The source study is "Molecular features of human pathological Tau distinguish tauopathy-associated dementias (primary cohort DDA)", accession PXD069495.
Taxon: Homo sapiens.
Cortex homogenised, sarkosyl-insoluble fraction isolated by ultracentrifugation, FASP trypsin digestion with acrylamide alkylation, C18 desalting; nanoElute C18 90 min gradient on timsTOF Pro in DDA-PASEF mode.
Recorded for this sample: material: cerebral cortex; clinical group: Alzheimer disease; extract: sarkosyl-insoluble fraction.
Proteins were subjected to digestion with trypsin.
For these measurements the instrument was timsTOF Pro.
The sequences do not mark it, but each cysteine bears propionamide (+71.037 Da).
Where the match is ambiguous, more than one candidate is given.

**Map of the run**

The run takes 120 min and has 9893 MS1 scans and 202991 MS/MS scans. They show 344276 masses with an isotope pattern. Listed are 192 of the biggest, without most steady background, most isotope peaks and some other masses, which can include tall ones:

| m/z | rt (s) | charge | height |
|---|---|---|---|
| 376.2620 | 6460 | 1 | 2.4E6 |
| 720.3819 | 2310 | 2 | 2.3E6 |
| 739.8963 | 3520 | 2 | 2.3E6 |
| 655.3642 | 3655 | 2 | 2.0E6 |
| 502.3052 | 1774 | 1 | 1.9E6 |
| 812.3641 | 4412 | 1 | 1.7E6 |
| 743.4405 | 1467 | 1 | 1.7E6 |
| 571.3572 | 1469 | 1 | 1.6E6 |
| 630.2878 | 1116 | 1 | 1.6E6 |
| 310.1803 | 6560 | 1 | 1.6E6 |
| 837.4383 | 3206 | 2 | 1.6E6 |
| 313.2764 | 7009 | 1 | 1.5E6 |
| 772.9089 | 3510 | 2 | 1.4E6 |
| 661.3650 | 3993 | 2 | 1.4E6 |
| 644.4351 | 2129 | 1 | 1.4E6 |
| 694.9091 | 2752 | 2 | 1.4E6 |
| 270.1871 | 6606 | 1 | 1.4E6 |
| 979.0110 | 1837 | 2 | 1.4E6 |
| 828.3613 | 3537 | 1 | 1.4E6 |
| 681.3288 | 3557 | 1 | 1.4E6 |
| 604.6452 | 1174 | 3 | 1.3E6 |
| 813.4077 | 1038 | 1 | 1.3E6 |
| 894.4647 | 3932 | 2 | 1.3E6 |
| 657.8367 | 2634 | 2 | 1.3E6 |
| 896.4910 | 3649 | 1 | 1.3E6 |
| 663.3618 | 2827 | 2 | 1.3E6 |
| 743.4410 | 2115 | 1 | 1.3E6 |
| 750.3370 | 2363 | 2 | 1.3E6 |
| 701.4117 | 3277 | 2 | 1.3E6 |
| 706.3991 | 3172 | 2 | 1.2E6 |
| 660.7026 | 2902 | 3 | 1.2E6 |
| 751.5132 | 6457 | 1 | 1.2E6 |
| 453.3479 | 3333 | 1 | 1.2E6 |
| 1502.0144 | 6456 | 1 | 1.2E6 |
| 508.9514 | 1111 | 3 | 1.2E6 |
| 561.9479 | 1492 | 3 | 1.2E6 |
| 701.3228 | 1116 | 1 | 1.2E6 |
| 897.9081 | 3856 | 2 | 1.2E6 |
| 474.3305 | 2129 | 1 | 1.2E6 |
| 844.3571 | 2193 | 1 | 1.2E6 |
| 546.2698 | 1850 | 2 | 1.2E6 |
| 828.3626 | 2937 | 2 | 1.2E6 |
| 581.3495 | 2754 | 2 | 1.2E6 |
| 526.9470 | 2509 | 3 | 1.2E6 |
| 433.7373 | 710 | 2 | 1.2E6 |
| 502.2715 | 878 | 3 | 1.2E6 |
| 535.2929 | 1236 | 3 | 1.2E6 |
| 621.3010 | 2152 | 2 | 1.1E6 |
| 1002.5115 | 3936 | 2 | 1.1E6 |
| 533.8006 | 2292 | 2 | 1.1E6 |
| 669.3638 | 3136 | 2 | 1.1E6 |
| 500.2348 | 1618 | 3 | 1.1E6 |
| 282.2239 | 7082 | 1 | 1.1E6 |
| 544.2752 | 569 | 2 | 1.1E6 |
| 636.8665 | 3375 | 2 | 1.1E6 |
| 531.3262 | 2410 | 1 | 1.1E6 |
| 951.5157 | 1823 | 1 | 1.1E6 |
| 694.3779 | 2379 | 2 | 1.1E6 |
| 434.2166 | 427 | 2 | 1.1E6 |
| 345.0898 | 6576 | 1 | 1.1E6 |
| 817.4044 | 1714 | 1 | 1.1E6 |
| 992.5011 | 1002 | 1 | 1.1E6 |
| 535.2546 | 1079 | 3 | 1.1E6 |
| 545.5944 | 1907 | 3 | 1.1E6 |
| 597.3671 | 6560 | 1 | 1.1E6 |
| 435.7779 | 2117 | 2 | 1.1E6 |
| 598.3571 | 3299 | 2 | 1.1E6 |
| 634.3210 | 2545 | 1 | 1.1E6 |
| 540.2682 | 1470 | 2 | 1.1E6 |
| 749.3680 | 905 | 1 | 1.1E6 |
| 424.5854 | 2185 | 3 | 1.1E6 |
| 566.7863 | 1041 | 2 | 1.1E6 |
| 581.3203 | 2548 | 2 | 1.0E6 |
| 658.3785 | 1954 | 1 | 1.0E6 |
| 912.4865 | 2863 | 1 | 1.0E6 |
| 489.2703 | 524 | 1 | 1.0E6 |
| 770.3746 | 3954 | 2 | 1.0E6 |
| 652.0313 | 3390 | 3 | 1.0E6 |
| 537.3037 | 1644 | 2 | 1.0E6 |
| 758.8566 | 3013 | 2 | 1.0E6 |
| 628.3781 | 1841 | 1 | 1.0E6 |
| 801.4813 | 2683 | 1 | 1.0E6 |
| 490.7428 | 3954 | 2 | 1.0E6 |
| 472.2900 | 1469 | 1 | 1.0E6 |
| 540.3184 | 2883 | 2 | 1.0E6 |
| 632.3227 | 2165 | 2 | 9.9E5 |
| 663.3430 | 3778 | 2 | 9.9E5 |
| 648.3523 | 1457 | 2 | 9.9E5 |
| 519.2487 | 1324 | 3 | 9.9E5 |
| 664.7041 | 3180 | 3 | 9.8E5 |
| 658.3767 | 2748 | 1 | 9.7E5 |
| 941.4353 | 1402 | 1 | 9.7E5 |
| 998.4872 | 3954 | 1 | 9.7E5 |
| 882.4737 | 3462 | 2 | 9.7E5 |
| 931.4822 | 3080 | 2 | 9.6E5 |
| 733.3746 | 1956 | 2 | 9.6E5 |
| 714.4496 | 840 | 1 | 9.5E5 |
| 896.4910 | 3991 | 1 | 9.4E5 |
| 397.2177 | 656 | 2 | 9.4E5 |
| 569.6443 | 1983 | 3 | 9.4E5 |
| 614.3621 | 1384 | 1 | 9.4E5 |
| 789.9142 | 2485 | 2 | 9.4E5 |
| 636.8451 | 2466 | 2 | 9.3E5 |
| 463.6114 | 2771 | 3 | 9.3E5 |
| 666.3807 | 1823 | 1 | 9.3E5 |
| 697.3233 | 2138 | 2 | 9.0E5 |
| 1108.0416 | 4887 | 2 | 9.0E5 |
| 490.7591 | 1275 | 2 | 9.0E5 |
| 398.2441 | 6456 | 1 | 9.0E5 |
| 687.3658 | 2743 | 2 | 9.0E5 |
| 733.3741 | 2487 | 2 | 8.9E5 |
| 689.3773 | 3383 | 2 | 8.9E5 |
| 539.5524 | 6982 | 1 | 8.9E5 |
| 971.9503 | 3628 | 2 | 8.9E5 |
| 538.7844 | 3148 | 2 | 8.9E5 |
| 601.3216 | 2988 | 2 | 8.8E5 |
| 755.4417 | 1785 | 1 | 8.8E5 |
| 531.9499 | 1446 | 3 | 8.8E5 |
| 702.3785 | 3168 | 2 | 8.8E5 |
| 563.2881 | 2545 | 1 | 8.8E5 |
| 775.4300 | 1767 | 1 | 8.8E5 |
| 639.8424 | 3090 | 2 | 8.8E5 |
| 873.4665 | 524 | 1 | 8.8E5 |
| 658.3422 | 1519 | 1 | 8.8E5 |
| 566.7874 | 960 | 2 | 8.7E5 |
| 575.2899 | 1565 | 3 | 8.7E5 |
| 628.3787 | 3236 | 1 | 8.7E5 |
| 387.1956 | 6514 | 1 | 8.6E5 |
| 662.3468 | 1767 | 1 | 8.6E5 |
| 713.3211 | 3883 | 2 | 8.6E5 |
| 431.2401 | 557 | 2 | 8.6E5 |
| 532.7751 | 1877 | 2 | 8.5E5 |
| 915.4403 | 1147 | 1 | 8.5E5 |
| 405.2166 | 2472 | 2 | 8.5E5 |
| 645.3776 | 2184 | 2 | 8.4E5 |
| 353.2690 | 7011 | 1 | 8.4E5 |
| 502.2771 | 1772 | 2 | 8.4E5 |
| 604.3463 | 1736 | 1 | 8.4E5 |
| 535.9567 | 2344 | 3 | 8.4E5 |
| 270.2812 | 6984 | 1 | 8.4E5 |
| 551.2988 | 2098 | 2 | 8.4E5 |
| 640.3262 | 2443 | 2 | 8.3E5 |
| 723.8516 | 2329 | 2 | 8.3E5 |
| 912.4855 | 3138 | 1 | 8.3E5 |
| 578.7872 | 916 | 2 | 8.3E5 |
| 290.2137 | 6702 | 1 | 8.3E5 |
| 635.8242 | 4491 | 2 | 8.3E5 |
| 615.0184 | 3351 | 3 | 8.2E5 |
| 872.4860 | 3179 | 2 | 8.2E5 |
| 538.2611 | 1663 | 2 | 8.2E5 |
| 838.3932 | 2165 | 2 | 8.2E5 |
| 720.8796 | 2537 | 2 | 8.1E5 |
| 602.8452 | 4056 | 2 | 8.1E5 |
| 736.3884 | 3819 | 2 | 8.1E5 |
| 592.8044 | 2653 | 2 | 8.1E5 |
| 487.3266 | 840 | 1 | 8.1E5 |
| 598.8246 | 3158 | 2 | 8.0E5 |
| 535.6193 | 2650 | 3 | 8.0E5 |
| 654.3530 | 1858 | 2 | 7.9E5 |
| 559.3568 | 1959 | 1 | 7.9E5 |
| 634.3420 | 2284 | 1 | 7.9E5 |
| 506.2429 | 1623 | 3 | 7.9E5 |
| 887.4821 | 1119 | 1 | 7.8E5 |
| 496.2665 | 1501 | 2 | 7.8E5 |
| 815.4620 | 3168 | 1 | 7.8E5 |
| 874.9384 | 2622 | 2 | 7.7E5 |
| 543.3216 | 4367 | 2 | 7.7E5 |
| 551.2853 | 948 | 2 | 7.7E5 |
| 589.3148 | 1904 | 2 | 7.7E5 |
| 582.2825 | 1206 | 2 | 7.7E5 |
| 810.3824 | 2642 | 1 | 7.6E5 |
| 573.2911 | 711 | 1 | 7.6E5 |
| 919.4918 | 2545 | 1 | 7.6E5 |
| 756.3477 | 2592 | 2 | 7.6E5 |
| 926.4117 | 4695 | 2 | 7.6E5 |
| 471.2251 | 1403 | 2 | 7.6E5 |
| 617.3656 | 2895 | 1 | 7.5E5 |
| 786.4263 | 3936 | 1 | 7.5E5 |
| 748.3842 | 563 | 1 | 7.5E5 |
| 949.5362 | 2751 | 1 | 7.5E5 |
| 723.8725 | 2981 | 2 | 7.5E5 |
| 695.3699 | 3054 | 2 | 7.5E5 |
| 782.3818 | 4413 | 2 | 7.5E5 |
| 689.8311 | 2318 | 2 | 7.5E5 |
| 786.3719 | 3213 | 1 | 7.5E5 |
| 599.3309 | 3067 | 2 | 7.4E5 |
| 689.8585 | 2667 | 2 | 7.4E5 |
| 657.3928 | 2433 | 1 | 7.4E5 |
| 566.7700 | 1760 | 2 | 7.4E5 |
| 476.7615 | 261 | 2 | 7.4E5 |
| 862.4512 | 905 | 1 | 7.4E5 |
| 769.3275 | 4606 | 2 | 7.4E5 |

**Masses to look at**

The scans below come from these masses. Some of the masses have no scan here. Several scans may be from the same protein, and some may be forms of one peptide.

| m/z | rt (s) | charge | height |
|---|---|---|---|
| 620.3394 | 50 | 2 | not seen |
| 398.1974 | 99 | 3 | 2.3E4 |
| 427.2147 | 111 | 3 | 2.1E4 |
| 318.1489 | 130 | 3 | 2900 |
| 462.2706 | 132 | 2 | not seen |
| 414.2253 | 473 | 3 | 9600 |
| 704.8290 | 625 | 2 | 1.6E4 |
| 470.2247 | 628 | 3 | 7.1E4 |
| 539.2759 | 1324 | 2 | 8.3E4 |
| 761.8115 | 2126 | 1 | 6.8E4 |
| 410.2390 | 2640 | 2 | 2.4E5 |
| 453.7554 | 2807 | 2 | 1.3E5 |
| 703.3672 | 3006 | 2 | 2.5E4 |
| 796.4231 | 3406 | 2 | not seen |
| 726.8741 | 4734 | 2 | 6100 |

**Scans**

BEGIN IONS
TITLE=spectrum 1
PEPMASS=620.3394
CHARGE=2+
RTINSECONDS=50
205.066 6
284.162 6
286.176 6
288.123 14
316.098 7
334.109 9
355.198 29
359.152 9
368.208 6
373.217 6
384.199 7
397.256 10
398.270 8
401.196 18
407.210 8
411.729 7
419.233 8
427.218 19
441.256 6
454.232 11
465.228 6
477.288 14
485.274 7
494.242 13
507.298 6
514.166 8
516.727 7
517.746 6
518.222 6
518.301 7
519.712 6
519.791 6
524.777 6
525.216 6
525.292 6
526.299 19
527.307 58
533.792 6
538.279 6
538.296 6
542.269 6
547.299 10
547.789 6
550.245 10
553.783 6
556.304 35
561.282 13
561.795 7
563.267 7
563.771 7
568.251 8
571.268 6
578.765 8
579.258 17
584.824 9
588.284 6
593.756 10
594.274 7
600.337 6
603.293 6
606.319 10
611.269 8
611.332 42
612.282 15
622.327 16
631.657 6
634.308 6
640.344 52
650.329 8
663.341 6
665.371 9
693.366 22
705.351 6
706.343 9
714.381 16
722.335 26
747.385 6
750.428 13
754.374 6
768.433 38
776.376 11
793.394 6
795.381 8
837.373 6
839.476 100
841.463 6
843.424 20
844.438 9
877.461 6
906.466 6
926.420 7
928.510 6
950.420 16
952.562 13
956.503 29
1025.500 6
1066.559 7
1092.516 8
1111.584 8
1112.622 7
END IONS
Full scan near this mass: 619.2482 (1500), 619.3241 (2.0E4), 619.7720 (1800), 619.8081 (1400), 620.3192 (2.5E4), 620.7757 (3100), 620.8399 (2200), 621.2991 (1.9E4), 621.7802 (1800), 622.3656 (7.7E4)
Assigned peaks: [(397.256, "y3+ +LHK"), (526.299, "y4+ +E"), (640.344, "y5+ +N"), (768.433, "y6+ +K"), (839.476, "y7+ +A"), (952.562, "y8+ +I"), (527.307, "y9++ +T"), (584.824, "y10++ +D"), (288.123, "b3+ +ADT"), (600.337, "b6+ +IAK"), (714.381, "b7+ +N"), (843.424, "b8+ +E"), (956.503, "b9+ +L"), (622.327, "y5-H2O+"), (750.428, "y6-H2O+"), (411.729, "y7-NH3++"), (518.301, "y9-H2O++"), (454.232, "b5-H2O+"), (538.279, "b10-H2O++"), (928.510, "a9+"), (611.332, "precursor-H2O++"), (286.176, "internal-TIA"), (485.274, "internal-KNEL")]
Ranking:
1. ADTIAKNELHK - 99%

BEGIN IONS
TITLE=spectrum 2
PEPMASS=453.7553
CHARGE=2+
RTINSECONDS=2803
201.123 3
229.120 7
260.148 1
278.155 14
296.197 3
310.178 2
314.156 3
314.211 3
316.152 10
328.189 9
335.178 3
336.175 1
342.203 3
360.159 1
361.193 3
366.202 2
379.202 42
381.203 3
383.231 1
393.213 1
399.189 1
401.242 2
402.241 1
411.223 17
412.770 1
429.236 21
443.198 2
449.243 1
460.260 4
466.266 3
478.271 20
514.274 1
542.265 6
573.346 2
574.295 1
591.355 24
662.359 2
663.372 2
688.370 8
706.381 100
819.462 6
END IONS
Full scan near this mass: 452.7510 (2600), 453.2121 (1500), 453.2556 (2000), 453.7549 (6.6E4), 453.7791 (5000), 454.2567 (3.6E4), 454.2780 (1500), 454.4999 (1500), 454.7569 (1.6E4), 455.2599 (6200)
Assigned peaks: [(278.155, "y2+ +MK"), (379.202, "y3+ +T"), (478.271, "y4+ +V"), (591.355, "y5+ +L"), (706.381, "y6+ +D"), (819.462, "y7+ +L"), (201.123, "b2+ +SL"), (316.152, "b3+ +D"), (429.236, "b4+ +L"), (361.193, "y3-H2O+"), (460.260, "y4-H2O+"), (573.346, "y5-H2O+"), (688.370, "y6-H2O+"), (411.223, "b4-H2O+"), (401.242, "a4+"), (229.120, "internal-LD"), (296.197, "internal-LVT-H2O"), (314.211, "internal-LVT"), (328.189, "internal-DLV"), (342.203, "internal-LDL")]
Ranking:
1. SLDLVTMK - 99%

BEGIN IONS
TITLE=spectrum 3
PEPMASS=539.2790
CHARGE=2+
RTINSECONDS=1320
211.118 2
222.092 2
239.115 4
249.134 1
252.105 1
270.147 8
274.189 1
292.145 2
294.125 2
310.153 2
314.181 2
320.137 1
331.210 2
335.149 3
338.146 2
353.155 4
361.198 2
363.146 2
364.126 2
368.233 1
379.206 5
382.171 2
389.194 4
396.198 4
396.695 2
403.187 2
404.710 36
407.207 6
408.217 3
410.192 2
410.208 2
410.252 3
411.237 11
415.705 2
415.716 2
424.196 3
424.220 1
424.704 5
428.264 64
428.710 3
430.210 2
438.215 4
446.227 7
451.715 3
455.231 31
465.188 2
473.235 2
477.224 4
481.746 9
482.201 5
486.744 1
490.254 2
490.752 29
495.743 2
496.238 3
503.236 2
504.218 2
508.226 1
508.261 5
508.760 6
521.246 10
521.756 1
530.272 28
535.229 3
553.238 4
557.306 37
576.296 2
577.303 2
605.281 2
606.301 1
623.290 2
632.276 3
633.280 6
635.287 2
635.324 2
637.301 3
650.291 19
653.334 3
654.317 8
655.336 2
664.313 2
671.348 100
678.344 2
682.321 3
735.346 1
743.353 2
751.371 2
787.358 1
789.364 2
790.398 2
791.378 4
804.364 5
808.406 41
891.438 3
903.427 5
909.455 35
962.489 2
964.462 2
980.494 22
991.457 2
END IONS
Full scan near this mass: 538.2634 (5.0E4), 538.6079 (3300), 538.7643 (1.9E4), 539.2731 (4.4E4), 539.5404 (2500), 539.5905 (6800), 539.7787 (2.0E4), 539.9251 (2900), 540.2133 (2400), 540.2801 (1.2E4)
Assigned peaks: [(274.189, "y2+ +VR"), (331.210, "y3+ +G"), (428.264, "y4+ +P"), (557.306, "y5+ +E"), (671.348, "y6+ +N"), (808.406, "y7+ +H"), (404.710, "y7++"), (909.455, "y8+ +T"), (455.231, "y8++"), (980.494, "y9+ +A"), (490.752, "y9++"), (270.147, "b3+ +PAT"), (407.207, "b4+ +H"), (521.246, "b5+ +N"), (650.291, "b6+ +E"), (804.364, "b8+ +PG"), (903.427, "b9+ +V"), (314.181, "y3-NH3+"), (410.252, "y4-H2O+"), (411.237, "y4-NH3+"), (653.334, "y6-H2O+"), (654.317, "y6-NH3+"), (790.398, "y7-H2O+"), (791.378, "y7-NH3+"), (396.198, "y7-NH3++"), (891.438, "y8-H2O+"), (446.227, "y8-H2O++"), (962.489, "y9-H2O+"), (481.746, "y9-H2O++"), (389.194, "b4-H2O+"), (503.236, "b5-H2O+"), (504.218, "b5-NH3+"), (632.276, "b6-H2O+"), (530.272, "precursor-H2O++"), (211.118, "internal-TH-CO"), (239.115, "internal-TH"), (310.153, "internal-ATH"), (335.149, "internal-THN-H2O"), (353.155, "internal-THN"), (424.196, "internal-ATHN"), (482.201, "internal-THNE")]
Ranking:
1. PATHNEPGVR - 99%

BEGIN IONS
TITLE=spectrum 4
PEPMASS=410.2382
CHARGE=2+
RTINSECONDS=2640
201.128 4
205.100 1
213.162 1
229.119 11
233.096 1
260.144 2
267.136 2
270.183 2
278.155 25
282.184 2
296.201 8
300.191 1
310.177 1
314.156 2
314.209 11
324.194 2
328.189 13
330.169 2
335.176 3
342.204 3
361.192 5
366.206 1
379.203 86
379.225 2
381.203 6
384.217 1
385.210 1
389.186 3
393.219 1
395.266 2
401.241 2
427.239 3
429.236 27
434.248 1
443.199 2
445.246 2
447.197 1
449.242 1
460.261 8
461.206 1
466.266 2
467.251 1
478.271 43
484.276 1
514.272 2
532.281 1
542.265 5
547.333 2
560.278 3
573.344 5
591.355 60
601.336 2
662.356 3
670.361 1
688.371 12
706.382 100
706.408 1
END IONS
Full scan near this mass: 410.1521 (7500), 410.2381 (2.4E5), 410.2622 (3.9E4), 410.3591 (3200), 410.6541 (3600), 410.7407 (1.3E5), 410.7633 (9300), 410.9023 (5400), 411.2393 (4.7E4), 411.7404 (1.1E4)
Relative to scan 2, this peptide measures about 87.03 Da lighter. Shared peaks include scan 2's y2+, y3+, y4+, y5+ and y6+. Shifted by that mass: that scan's b3+ to 229.119 (b2+ here), b4+ to 342.204 (b3+ here).
Assigned peaks: [(278.155, "y2+ +MK"), (379.203, "y3+ +T"), (478.271, "y4+ +V"), (591.355, "y5+ +L"), (706.382, "y6+ +D"), (229.119, "b2+ +LD"), (342.204, "b3+ +L"), (260.144, "y2-H2O+"), (361.192, "y3-H2O+"), (460.261, "y4-H2O+"), (573.344, "y5-H2O+"), (688.371, "y6-H2O+"), (324.194, "b3-H2O+"), (314.209, "a3+"), (205.100, "internal-TM-CO"), (213.162, "internal-LV"), (233.096, "internal-TM"), (328.189, "internal-DLV"), (429.236, "internal-DLVT"), (445.246, "internal-LVTM")]
Ranking:
1. LDLVTMK - 99%

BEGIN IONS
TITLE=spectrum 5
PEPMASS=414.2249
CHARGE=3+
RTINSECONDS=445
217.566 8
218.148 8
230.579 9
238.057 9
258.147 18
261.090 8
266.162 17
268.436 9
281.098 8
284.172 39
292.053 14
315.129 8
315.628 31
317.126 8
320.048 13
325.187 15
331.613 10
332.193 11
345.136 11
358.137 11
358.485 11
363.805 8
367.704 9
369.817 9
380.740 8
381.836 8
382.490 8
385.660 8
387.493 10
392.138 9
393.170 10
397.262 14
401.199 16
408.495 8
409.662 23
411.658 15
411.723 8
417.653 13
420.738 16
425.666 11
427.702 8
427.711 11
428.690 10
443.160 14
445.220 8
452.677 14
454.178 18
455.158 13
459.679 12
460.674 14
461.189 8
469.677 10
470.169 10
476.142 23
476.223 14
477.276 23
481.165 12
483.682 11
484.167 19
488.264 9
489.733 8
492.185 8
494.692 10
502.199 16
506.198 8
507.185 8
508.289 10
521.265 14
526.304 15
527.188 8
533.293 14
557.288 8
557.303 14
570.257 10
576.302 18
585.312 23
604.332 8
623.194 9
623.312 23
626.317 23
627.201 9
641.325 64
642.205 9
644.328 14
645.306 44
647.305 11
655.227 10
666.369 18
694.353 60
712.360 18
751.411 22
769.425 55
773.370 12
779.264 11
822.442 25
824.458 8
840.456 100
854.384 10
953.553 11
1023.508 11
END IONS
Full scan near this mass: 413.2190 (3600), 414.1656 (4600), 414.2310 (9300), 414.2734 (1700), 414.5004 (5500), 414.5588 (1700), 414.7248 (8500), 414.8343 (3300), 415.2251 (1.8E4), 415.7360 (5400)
Compared with scan 1, the neutral mass is about 0.99 Da heavier. The peaks in common include scan 1's y3+ and y4+. Moved by the same mass, divided by the ion's charge: that scan's y5+ to 641.325, y6+ to 769.425, y7+ to 840.456, y8+ to 953.553, y10++ to 585.312.
Assigned peaks: [(284.172, "y2+ +HK"), (397.262, "y3+ +L"), (526.304, "y4+ +E"), (641.325, "y5+ +N[Deamidated]"), (769.425, "y6+ +K"), (840.456, "y7+ +A"), (420.738, "y7++"), (953.553, "y8+ +I"), (477.276, "y8++"), (585.312, "y10++ +DT"), (401.199, "b4+"), (266.162, "y2-H2O+"), (508.289, "y4-H2O+"), (623.312, "y5-H2O+"), (751.411, "y6-H2O+"), (822.442, "y7-H2O+"), (411.723, "y7-H2O++"), (576.302, "y10-H2O++")]
Ranking:
1. ADTIAKN[Deamidated]ELHK - 99%

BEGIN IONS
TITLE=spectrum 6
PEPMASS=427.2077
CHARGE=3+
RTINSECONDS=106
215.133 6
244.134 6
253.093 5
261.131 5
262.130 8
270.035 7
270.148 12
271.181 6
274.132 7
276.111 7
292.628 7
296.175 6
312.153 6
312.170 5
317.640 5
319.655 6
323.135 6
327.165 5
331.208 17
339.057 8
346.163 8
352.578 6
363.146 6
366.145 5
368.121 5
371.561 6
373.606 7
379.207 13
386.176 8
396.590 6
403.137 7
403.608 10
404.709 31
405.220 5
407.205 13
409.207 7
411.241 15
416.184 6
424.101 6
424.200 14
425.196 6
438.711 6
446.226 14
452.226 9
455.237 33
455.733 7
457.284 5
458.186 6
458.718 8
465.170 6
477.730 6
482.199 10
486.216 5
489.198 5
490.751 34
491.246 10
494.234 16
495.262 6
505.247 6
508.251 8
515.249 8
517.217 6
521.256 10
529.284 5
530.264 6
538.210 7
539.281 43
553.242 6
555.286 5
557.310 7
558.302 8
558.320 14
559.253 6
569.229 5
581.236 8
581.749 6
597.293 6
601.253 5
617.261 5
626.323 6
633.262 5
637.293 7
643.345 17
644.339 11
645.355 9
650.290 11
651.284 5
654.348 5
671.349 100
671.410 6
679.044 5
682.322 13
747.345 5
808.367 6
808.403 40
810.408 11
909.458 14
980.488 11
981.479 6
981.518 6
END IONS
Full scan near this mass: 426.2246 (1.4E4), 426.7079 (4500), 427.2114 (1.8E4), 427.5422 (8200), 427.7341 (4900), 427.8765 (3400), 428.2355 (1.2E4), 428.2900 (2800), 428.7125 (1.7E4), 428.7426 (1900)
Relative to scan 3, the neutral mass is about 202.06 Da heavier. Recurring here: that scan's y5+, y6+, y7+, y7++, y8+, y8++, y9+ and y9++.
Assigned peaks: [(331.208, "y3+ +GVR"), (557.310, "y5+ +EP"), (671.349, "y6+ +N"), (808.403, "y7+ +H"), (404.709, "y7++"), (909.458, "y8+ +T"), (455.237, "y8++"), (980.488, "y9+ +A"), (490.751, "y9++"), (539.281, "y10++ +P"), (553.242, "b11++"), (411.241, "y4-NH3+"), (270.148, "y5-H2O++"), (327.165, "y6-H2O++"), (446.226, "y8-H2O++"), (530.264, "y10-H2O++"), (407.205, "internal-PATH"), (482.199, "internal-THNE"), (650.290, "internal-PATHNE")]
Ranking:
1. SDPATHNEPGVR - 99%

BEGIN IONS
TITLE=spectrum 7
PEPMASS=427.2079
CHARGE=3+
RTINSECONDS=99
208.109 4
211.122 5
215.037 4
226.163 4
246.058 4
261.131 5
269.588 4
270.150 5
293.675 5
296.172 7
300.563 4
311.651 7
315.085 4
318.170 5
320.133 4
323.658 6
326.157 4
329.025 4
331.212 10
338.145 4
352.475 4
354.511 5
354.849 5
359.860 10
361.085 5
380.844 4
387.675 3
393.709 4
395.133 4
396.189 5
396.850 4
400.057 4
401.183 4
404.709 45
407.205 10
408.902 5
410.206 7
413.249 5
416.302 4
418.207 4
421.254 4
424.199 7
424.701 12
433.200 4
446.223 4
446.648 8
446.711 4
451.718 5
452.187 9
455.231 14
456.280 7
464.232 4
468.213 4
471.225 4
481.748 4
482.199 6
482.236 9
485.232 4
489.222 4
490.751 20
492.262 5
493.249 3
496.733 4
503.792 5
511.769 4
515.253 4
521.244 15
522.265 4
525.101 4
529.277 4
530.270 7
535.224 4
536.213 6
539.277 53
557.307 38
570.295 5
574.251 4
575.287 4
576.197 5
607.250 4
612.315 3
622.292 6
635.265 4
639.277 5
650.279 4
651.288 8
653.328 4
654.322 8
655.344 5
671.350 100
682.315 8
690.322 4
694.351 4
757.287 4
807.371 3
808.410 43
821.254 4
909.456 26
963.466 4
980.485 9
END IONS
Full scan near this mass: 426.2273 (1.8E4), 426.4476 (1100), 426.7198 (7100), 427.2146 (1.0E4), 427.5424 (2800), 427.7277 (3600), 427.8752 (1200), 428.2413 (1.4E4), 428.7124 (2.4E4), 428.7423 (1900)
The same precursor as scan 6 and at about the same time. The peaks in common include scan 6's y5+, y6+, y7+, y7++, y8+, y8++, y9++ and y10++.
Assigned peaks: [(331.212, "y3+ +GVR"), (557.307, "y5+ +EP"), (671.350, "y6+ +N"), (808.410, "y7+ +H"), (404.709, "y7++"), (909.456, "y8+ +T"), (455.231, "y8++"), (490.751, "y9++ +A"), (539.277, "y10++ +P"), (270.150, "y5-H2O++"), (654.322, "y6-NH3+"), (446.223, "y8-H2O++"), (963.466, "y9-NH3+"), (481.748, "y9-H2O++"), (482.236, "y9-NH3++"), (530.270, "y10-H2O++"), (407.205, "internal-PATH"), (482.199, "internal-THNE")]
Ranking:
1. SDPATHNEPGVR - 99%

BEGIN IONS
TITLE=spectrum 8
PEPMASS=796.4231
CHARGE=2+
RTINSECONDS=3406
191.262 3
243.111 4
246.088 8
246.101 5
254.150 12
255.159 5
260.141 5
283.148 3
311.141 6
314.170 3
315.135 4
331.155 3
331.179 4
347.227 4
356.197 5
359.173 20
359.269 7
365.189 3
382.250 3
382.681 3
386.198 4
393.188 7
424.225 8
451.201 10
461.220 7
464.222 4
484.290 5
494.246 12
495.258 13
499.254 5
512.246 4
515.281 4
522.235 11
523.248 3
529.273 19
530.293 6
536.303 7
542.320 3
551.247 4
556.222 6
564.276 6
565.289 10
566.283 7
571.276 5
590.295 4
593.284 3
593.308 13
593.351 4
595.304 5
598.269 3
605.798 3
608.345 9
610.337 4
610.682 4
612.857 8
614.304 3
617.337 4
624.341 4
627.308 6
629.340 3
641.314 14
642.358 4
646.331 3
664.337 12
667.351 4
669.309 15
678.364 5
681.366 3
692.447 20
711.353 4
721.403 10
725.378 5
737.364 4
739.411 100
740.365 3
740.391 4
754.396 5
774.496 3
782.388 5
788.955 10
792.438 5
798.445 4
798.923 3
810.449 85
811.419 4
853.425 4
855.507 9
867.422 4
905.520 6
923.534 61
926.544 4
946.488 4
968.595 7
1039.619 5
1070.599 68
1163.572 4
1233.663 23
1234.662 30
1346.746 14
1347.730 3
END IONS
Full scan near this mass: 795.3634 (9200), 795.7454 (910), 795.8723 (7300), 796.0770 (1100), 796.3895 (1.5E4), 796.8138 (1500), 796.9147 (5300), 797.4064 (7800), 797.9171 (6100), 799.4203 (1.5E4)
Assigned peaks: [(347.227, "y3+ +SLK"), (484.290, "y4+ +H"), (642.358, "y6+ +TG"), (739.411, "y7+ +P"), (810.449, "y8+ +A"), (923.534, "y9+ +I"), (1070.599, "y10+ +F"), (1233.663, "y11+ +Y"), (617.337, "y11++"), (1346.746, "y12+ +L"), (246.088, "b2+ +AC"), (359.173, "b3+ +L"), (522.235, "b4+ +Y"), (669.309, "b5+ +F"), (782.388, "b6+ +I"), (853.425, "b7+ +A"), (624.341, "y6-H2O+"), (721.403, "y7-H2O+"), (792.438, "y8-H2O+"), (905.520, "y9-H2O+"), (614.304, "b11-H2O++"), (331.179, "a3+"), (494.246, "a4+"), (641.314, "a5+"), (754.396, "a6+"), (311.141, "internal-YF"), (393.188, "internal-PTGH"), (424.225, "internal-LYF"), (451.201, "internal-CLY"), (495.258, "internal-YFIA"), (593.308, "internal-PTGHSL"), (598.269, "internal-CLYF"), (1234.662, "y11+ isotope")]
Ranking:
1. ACLYFIAPTGHSLK - 99%

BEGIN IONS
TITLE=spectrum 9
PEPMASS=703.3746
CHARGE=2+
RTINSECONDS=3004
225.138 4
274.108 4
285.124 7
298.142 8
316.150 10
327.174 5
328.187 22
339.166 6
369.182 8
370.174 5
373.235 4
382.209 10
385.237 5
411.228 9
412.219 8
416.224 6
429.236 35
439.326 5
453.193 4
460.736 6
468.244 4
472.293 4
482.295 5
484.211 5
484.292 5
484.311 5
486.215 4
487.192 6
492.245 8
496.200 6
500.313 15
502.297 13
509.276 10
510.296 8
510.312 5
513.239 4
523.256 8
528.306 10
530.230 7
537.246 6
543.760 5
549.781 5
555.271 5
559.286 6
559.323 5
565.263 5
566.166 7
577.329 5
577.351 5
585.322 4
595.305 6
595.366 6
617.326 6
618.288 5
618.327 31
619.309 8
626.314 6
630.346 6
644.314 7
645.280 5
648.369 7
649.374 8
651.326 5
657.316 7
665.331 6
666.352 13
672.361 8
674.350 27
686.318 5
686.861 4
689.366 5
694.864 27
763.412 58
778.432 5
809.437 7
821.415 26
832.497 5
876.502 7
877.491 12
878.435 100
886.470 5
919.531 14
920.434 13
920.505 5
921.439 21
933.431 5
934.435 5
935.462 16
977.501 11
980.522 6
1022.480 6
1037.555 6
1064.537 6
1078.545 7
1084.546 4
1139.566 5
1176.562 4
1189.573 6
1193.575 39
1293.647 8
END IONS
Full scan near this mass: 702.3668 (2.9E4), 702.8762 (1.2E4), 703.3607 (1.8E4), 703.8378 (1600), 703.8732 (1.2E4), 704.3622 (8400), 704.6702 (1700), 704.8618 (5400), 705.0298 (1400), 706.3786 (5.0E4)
Assigned peaks: [(502.297, "y4+"), (617.326, "y5+ +D"), (674.350, "y6+ +G"), (821.415, "y7+ +F"), (878.435, "y8+ +G"), (977.501, "y9+ +V"), (1078.545, "y10+ +T"), (1193.575, "y11+ +D"), (328.187, "b3+ +IVD"), (429.236, "b4+ +T"), (528.306, "b5+ +V"), (585.322, "b6+ +G"), (657.316, "y6-NH3+"), (1176.562, "y11-NH3+"), (411.228, "b4-H2O+"), (510.296, "b5-H2O+"), (694.864, "precursor-NH3++"), (298.142, "internal-VDT-H2O"), (316.150, "internal-VDT")]
Ranking:
1. IVDTVGFGDQINK - 99%

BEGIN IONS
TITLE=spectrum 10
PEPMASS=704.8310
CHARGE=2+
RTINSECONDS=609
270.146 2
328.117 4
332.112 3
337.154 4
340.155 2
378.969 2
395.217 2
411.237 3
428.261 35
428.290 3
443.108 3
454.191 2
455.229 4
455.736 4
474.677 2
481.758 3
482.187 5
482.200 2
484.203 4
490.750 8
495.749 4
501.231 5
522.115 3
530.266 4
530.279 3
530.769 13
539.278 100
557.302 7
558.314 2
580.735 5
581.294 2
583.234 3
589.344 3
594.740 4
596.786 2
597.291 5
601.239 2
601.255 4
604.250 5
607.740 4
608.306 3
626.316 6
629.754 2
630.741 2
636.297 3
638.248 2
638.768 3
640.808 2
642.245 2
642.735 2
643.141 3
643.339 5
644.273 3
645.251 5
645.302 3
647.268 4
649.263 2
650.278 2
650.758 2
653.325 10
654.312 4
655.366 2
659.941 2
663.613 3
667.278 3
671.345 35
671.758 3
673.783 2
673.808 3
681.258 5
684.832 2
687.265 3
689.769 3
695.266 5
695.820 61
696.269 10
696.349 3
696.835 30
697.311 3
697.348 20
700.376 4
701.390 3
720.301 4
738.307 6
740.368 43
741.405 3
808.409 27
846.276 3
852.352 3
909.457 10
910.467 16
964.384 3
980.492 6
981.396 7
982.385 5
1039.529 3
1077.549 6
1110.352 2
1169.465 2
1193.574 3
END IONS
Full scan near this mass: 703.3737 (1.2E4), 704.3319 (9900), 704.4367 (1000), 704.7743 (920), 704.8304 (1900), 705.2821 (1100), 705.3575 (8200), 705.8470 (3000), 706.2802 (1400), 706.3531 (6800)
Compared with scan 7, this peptide measures about 129.05 Da heavier. The peaks in common include that scan's y5+, y6+, y7+, y8+, y8++, y9++ and y10++.
Assigned peaks: [(428.261, "y4+"), (557.302, "y5+ +E"), (671.345, "y6+ +N"), (808.409, "y7+ +H"), (909.457, "y8+ +T"), (455.229, "y8++"), (980.492, "y9+ +A"), (490.750, "y9++"), (1077.549, "y10+ +P"), (539.278, "y10++"), (596.786, "y11++ +D"), (332.112, "b3+ +ESD"), (601.239, "b6+ +PAT"), (738.307, "b7+ +H"), (852.352, "b8+ +N"), (981.396, "b9+ +E"), (411.237, "y4-NH3+"), (654.312, "y6-NH3+"), (530.266, "y10-H2O++"), (530.769, "y10-NH3++"), (482.187, "b5-H2O+"), (583.234, "b6-H2O+"), (720.301, "b7-H2O+"), (482.200, "b9-H2O++"), (695.820, "precursor-H2O++"), (270.146, "internal-PAT")]
Ranking:
1. ESDPATHNEPGVR - 99%

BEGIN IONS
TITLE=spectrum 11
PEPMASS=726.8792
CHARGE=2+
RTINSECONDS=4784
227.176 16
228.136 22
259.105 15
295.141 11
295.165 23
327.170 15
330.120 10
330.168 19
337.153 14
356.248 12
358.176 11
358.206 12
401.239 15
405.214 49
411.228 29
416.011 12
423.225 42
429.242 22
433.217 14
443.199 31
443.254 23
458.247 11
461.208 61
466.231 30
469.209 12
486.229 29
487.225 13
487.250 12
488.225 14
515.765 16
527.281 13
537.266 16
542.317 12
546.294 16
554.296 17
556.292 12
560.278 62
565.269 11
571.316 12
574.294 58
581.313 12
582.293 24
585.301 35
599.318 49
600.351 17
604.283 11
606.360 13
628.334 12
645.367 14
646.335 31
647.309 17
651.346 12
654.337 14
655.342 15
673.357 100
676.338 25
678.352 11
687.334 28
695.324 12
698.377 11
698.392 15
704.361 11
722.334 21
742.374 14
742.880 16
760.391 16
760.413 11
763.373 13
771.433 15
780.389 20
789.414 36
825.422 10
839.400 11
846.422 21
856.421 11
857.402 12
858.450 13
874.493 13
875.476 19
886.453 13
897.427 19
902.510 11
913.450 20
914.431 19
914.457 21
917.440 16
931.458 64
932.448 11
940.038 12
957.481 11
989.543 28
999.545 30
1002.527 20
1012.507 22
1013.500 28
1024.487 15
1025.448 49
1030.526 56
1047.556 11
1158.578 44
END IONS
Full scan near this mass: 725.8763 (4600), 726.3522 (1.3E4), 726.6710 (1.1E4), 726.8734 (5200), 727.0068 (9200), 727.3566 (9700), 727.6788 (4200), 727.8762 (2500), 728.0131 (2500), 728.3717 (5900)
Assigned peaks: [(295.165, "y2+ +IY"), (423.225, "y3+ +Q"), (780.389, "y7+"), (461.208, "b4+"), (574.294, "b5+ +L"), (673.357, "b6+ +V"), (760.391, "b7+ +S"), (931.458, "b9+ +NG"), (1030.526, "b10+ +V"), (1158.578, "b11+ +Q"), (405.214, "y3-H2O+"), (676.338, "y6-NH3+"), (763.373, "y7-NH3+"), (443.199, "b4-H2O+"), (655.342, "b6-H2O+"), (742.374, "b7-H2O+"), (856.421, "b8-H2O+"), (857.402, "b8-NH3+"), (913.450, "b9-H2O+"), (914.431, "b9-NH3+"), (1012.507, "b10-H2O+"), (1013.500, "b10-NH3+"), (546.294, "a5+"), (645.367, "a6+"), (1002.527, "a10+"), (259.105, "internal-SNG"), (330.168, "internal-SEL"), (914.457, "b9-H2O+ isotope")]
Ranking:
1. LMSELVSNGVQIY - 50%
2. IMSELVSNGVQIY - 50%

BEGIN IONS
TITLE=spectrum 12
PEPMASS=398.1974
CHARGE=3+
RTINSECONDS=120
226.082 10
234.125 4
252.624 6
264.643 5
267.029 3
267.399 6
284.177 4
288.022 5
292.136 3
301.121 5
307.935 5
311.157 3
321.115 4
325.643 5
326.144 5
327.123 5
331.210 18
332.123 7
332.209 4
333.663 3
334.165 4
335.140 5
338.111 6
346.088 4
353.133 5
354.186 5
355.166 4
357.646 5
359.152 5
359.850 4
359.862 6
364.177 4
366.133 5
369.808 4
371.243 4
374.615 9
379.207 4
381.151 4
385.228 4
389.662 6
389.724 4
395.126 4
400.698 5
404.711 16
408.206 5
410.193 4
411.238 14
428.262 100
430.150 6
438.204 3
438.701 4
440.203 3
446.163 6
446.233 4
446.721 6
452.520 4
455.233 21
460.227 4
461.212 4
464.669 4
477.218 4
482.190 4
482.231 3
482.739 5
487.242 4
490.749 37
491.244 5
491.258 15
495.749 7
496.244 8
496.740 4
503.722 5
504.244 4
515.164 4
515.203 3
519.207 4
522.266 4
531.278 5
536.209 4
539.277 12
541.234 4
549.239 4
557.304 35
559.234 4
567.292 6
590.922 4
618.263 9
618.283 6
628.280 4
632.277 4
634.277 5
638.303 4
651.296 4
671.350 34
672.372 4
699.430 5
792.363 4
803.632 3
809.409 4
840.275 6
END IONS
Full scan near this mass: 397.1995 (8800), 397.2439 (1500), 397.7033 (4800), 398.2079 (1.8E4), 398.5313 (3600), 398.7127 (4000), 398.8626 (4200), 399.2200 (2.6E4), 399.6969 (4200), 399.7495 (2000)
Compared with scan 6, the neutral mass is about 87.03 Da lighter. The peaks in common include that scan's y3+, y5+, y6+, y7++, y8++, y9++ and y10++.
Assigned peaks: [(331.210, "y3+ +GVR"), (428.262, "y4+ +P"), (557.304, "y5+ +E"), (671.350, "y6+ +N"), (404.711, "y7++ +H"), (455.233, "y8++ +T"), (490.749, "y9++ +A"), (539.277, "y10++ +P"), (411.238, "y4-NH3+"), (446.233, "y8-H2O++"), (446.721, "y8-NH3++"), (482.231, "y9-NH3++"), (618.263, "b6-H2O+"), (381.151, "internal-HNE")]
Ranking:
1. DPATHNEPGVR - 99%

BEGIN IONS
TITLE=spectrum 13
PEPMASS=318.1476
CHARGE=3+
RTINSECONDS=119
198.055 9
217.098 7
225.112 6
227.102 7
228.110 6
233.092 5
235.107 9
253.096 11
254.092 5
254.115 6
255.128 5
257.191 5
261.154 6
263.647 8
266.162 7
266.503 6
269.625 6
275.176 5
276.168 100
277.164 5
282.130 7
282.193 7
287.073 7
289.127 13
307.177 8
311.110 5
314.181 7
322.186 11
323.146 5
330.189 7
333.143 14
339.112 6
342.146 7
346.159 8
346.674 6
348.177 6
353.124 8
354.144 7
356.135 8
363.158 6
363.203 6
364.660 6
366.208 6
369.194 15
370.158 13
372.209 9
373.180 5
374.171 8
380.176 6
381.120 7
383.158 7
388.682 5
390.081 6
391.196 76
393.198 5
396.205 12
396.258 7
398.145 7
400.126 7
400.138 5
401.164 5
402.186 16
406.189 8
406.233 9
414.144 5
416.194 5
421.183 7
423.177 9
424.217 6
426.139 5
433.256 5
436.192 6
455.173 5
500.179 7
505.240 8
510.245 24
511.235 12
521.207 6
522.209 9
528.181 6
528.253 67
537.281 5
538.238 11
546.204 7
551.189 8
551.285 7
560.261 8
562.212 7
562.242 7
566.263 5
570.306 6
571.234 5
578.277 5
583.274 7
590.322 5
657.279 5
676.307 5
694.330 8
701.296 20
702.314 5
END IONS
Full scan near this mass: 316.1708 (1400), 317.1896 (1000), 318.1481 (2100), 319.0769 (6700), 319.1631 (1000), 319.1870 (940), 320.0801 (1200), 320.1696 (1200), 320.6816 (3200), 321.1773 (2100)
Assigned peaks: [(276.168, "y2+ +TR"), (391.196, "y3+ +D"), (528.253, "y4+ +H"), (346.159, "y5++ +Y"), (562.242, "b4+"), (373.180, "y3-H2O+"), (374.171, "y3-NH3+"), (510.245, "y4-H2O+"), (511.235, "y4-NH3+"), (354.144, "internal-HDT")]
Ranking:
1. FNYHDTR - 95%

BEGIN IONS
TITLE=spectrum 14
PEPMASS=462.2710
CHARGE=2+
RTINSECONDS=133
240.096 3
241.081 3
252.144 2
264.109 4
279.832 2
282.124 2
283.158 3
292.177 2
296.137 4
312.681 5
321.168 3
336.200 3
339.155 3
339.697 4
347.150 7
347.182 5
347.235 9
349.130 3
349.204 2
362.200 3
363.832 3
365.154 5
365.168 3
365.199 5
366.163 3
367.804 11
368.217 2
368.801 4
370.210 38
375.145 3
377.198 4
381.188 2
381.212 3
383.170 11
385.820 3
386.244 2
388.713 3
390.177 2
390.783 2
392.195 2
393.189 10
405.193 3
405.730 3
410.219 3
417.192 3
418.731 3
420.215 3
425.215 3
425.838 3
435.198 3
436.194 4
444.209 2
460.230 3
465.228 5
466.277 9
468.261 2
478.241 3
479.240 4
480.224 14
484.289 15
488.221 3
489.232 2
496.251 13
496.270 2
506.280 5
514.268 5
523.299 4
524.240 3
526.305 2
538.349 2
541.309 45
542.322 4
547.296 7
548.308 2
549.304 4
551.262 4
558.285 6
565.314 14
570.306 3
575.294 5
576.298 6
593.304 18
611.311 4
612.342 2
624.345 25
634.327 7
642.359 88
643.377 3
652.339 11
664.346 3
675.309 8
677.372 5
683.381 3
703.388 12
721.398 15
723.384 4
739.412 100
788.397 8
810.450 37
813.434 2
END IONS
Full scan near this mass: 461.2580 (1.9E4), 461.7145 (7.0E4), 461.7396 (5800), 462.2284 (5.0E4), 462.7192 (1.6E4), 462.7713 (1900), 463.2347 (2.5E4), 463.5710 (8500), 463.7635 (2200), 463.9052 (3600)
Against scan 8, this peptide measures about 668.30 Da lighter. Shared peaks include scan 8's y3+, y4+, y6+, y7+ and y8+.
Assigned peaks: [(347.235, "y3+ +SLK"), (484.289, "y4+ +H"), (541.309, "y5+ +G"), (642.359, "y6+ +T"), (739.412, "y7+ +P"), (370.210, "y7++"), (810.450, "y8+ +A"), (405.730, "y8++"), (664.346, "b7+"), (466.277, "y4-H2O+"), (523.299, "y5-H2O+"), (624.345, "y6-H2O+"), (312.681, "y6-H2O++"), (721.398, "y7-H2O+"), (296.137, "internal-TGH"), (383.170, "internal-TGHS"), (393.189, "internal-PTGH"), (480.224, "internal-PTGHS"), (593.304, "internal-PTGHSL")]
Ranking:
1. IAPTGHSLK - 99%

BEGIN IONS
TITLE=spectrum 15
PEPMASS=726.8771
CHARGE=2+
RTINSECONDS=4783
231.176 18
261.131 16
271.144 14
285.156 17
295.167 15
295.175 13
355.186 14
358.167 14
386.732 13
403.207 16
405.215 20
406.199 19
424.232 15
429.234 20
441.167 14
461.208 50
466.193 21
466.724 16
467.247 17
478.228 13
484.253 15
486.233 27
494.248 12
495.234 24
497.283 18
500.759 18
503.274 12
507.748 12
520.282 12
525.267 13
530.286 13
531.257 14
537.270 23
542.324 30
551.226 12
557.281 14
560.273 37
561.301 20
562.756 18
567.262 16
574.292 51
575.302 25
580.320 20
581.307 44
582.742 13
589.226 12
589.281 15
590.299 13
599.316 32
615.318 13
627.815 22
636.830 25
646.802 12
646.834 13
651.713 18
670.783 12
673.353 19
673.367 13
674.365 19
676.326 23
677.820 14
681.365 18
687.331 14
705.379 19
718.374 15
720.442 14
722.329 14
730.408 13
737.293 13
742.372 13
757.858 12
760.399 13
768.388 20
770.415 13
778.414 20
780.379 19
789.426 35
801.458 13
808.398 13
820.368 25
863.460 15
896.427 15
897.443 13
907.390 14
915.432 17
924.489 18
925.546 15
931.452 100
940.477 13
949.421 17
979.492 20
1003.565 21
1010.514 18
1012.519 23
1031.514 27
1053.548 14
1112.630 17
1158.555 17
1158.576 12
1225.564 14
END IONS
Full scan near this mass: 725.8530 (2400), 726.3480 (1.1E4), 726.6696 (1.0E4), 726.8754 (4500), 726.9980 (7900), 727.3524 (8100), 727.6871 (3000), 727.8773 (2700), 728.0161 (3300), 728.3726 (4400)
Assigned peaks: [(295.167, "y2+ +IY"), (780.379, "y7+"), (461.208, "b4+"), (574.292, "b5+ +L"), (673.353, "b6+ +V"), (760.399, "b7+ +S"), (931.452, "b9+ +NG"), (1158.576, "b11+ +VQ"), (405.215, "y3-H2O+"), (406.199, "y3-NH3+"), (676.326, "y6-NH3+"), (742.372, "b7-H2O+"), (1012.519, "b10-H2O+"), (718.374, "precursor-NH3++")]
Ranking:
1. LMSELVSNGVQIY - 50%
2. IMSELVSNGVQIY - 50%

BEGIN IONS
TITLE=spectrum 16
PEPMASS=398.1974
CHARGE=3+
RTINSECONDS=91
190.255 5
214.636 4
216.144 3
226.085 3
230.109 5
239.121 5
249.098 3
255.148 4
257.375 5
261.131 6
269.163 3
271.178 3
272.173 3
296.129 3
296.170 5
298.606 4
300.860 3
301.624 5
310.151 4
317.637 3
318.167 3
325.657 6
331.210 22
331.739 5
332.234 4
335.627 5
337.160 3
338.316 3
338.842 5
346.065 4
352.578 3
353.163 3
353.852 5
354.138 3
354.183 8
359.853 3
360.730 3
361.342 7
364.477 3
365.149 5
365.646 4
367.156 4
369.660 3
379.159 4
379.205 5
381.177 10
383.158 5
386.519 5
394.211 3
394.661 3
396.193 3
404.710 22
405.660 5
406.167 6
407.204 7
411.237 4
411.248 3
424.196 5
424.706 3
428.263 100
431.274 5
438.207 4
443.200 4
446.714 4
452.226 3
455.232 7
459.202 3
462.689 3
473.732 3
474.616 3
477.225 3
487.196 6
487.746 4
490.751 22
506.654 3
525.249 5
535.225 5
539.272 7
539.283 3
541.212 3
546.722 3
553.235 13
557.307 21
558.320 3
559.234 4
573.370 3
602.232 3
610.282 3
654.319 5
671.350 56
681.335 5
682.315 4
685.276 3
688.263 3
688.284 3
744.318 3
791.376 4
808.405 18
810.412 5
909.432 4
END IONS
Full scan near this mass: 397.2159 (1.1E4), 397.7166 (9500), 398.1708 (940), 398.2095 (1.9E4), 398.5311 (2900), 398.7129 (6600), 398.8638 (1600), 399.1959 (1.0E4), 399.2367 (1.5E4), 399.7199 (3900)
Same precursor as scan 12 and at about the same time. The peaks in common include scan 12's y3+, y4+, y5+, y6+, y7++, y8++, y9++ and y10++.
Assigned peaks: [(331.210, "y3+ +GVR"), (428.263, "y4+ +P"), (214.636, "y4++"), (557.307, "y5+ +E"), (671.350, "y6+ +N"), (808.405, "y7+ +H"), (404.710, "y7++"), (455.232, "y8++ +T"), (490.751, "y9++ +A"), (539.272, "y10++ +P"), (359.853, "y10+++"), (411.237, "y4-NH3+"), (654.319, "y6-NH3+"), (791.376, "y7-NH3+"), (396.193, "y7-NH3++"), (446.714, "y8-NH3++"), (310.151, "internal-ATH"), (407.204, "internal-PATH"), (424.196, "internal-ATHN")]
Ranking:
1. DPATHNEPGVR - 99%

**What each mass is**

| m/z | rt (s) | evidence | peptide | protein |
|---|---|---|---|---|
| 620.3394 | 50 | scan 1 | ADTIAKNELHK | SEPTIN11 |
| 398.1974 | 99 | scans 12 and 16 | DPATHNEPGVR | SEPTIN11 |
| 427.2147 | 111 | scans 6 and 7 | SDPATHNEPGVR | SEPTIN11 |
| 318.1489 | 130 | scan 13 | FNYHDTR | SEPTIN11 |
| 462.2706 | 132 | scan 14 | IAPTGHSLK | SEPTIN11 (or a close relative) |
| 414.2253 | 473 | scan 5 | ADTIAKN[Deamidated]ELHK | SEPTIN11 |
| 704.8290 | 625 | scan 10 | ESDPATHNEPGVR | SEPTIN11 |
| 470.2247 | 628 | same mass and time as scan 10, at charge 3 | ESDPATHNEPGVR | SEPTIN11 |
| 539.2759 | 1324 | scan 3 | PATHNEPGVR | SEPTIN11 |
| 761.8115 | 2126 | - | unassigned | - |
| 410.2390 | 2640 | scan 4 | LDLVTMK | SEPTIN11 (or a close relative) |
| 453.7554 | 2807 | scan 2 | SLDLVTMK | SEPTIN11 (or a close relative) |
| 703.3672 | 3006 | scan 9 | IVDTVGFGDQINK | SEPTIN11 |
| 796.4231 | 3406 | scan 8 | ACLYFIAPTGHSLK | SEPTIN11 |
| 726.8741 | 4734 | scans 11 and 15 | LMSELVSNGVQIY (I or L uncertain) | SEPTIN11 (or a close relative) |

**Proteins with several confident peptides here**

- Scans 1, 2, 3, 4, 5, 6, 7, 8, 9, 10, 11, 12, 13, 14, 15 and 16: 12 peptides of Septin-11 (SEPTIN11, Q9NVA2). These scans cover residues 67-79, 98-110, 140-146, 149-170, 185-195 and 200-212 of its 429 residues. 4 of the peptides could also come from a close relative.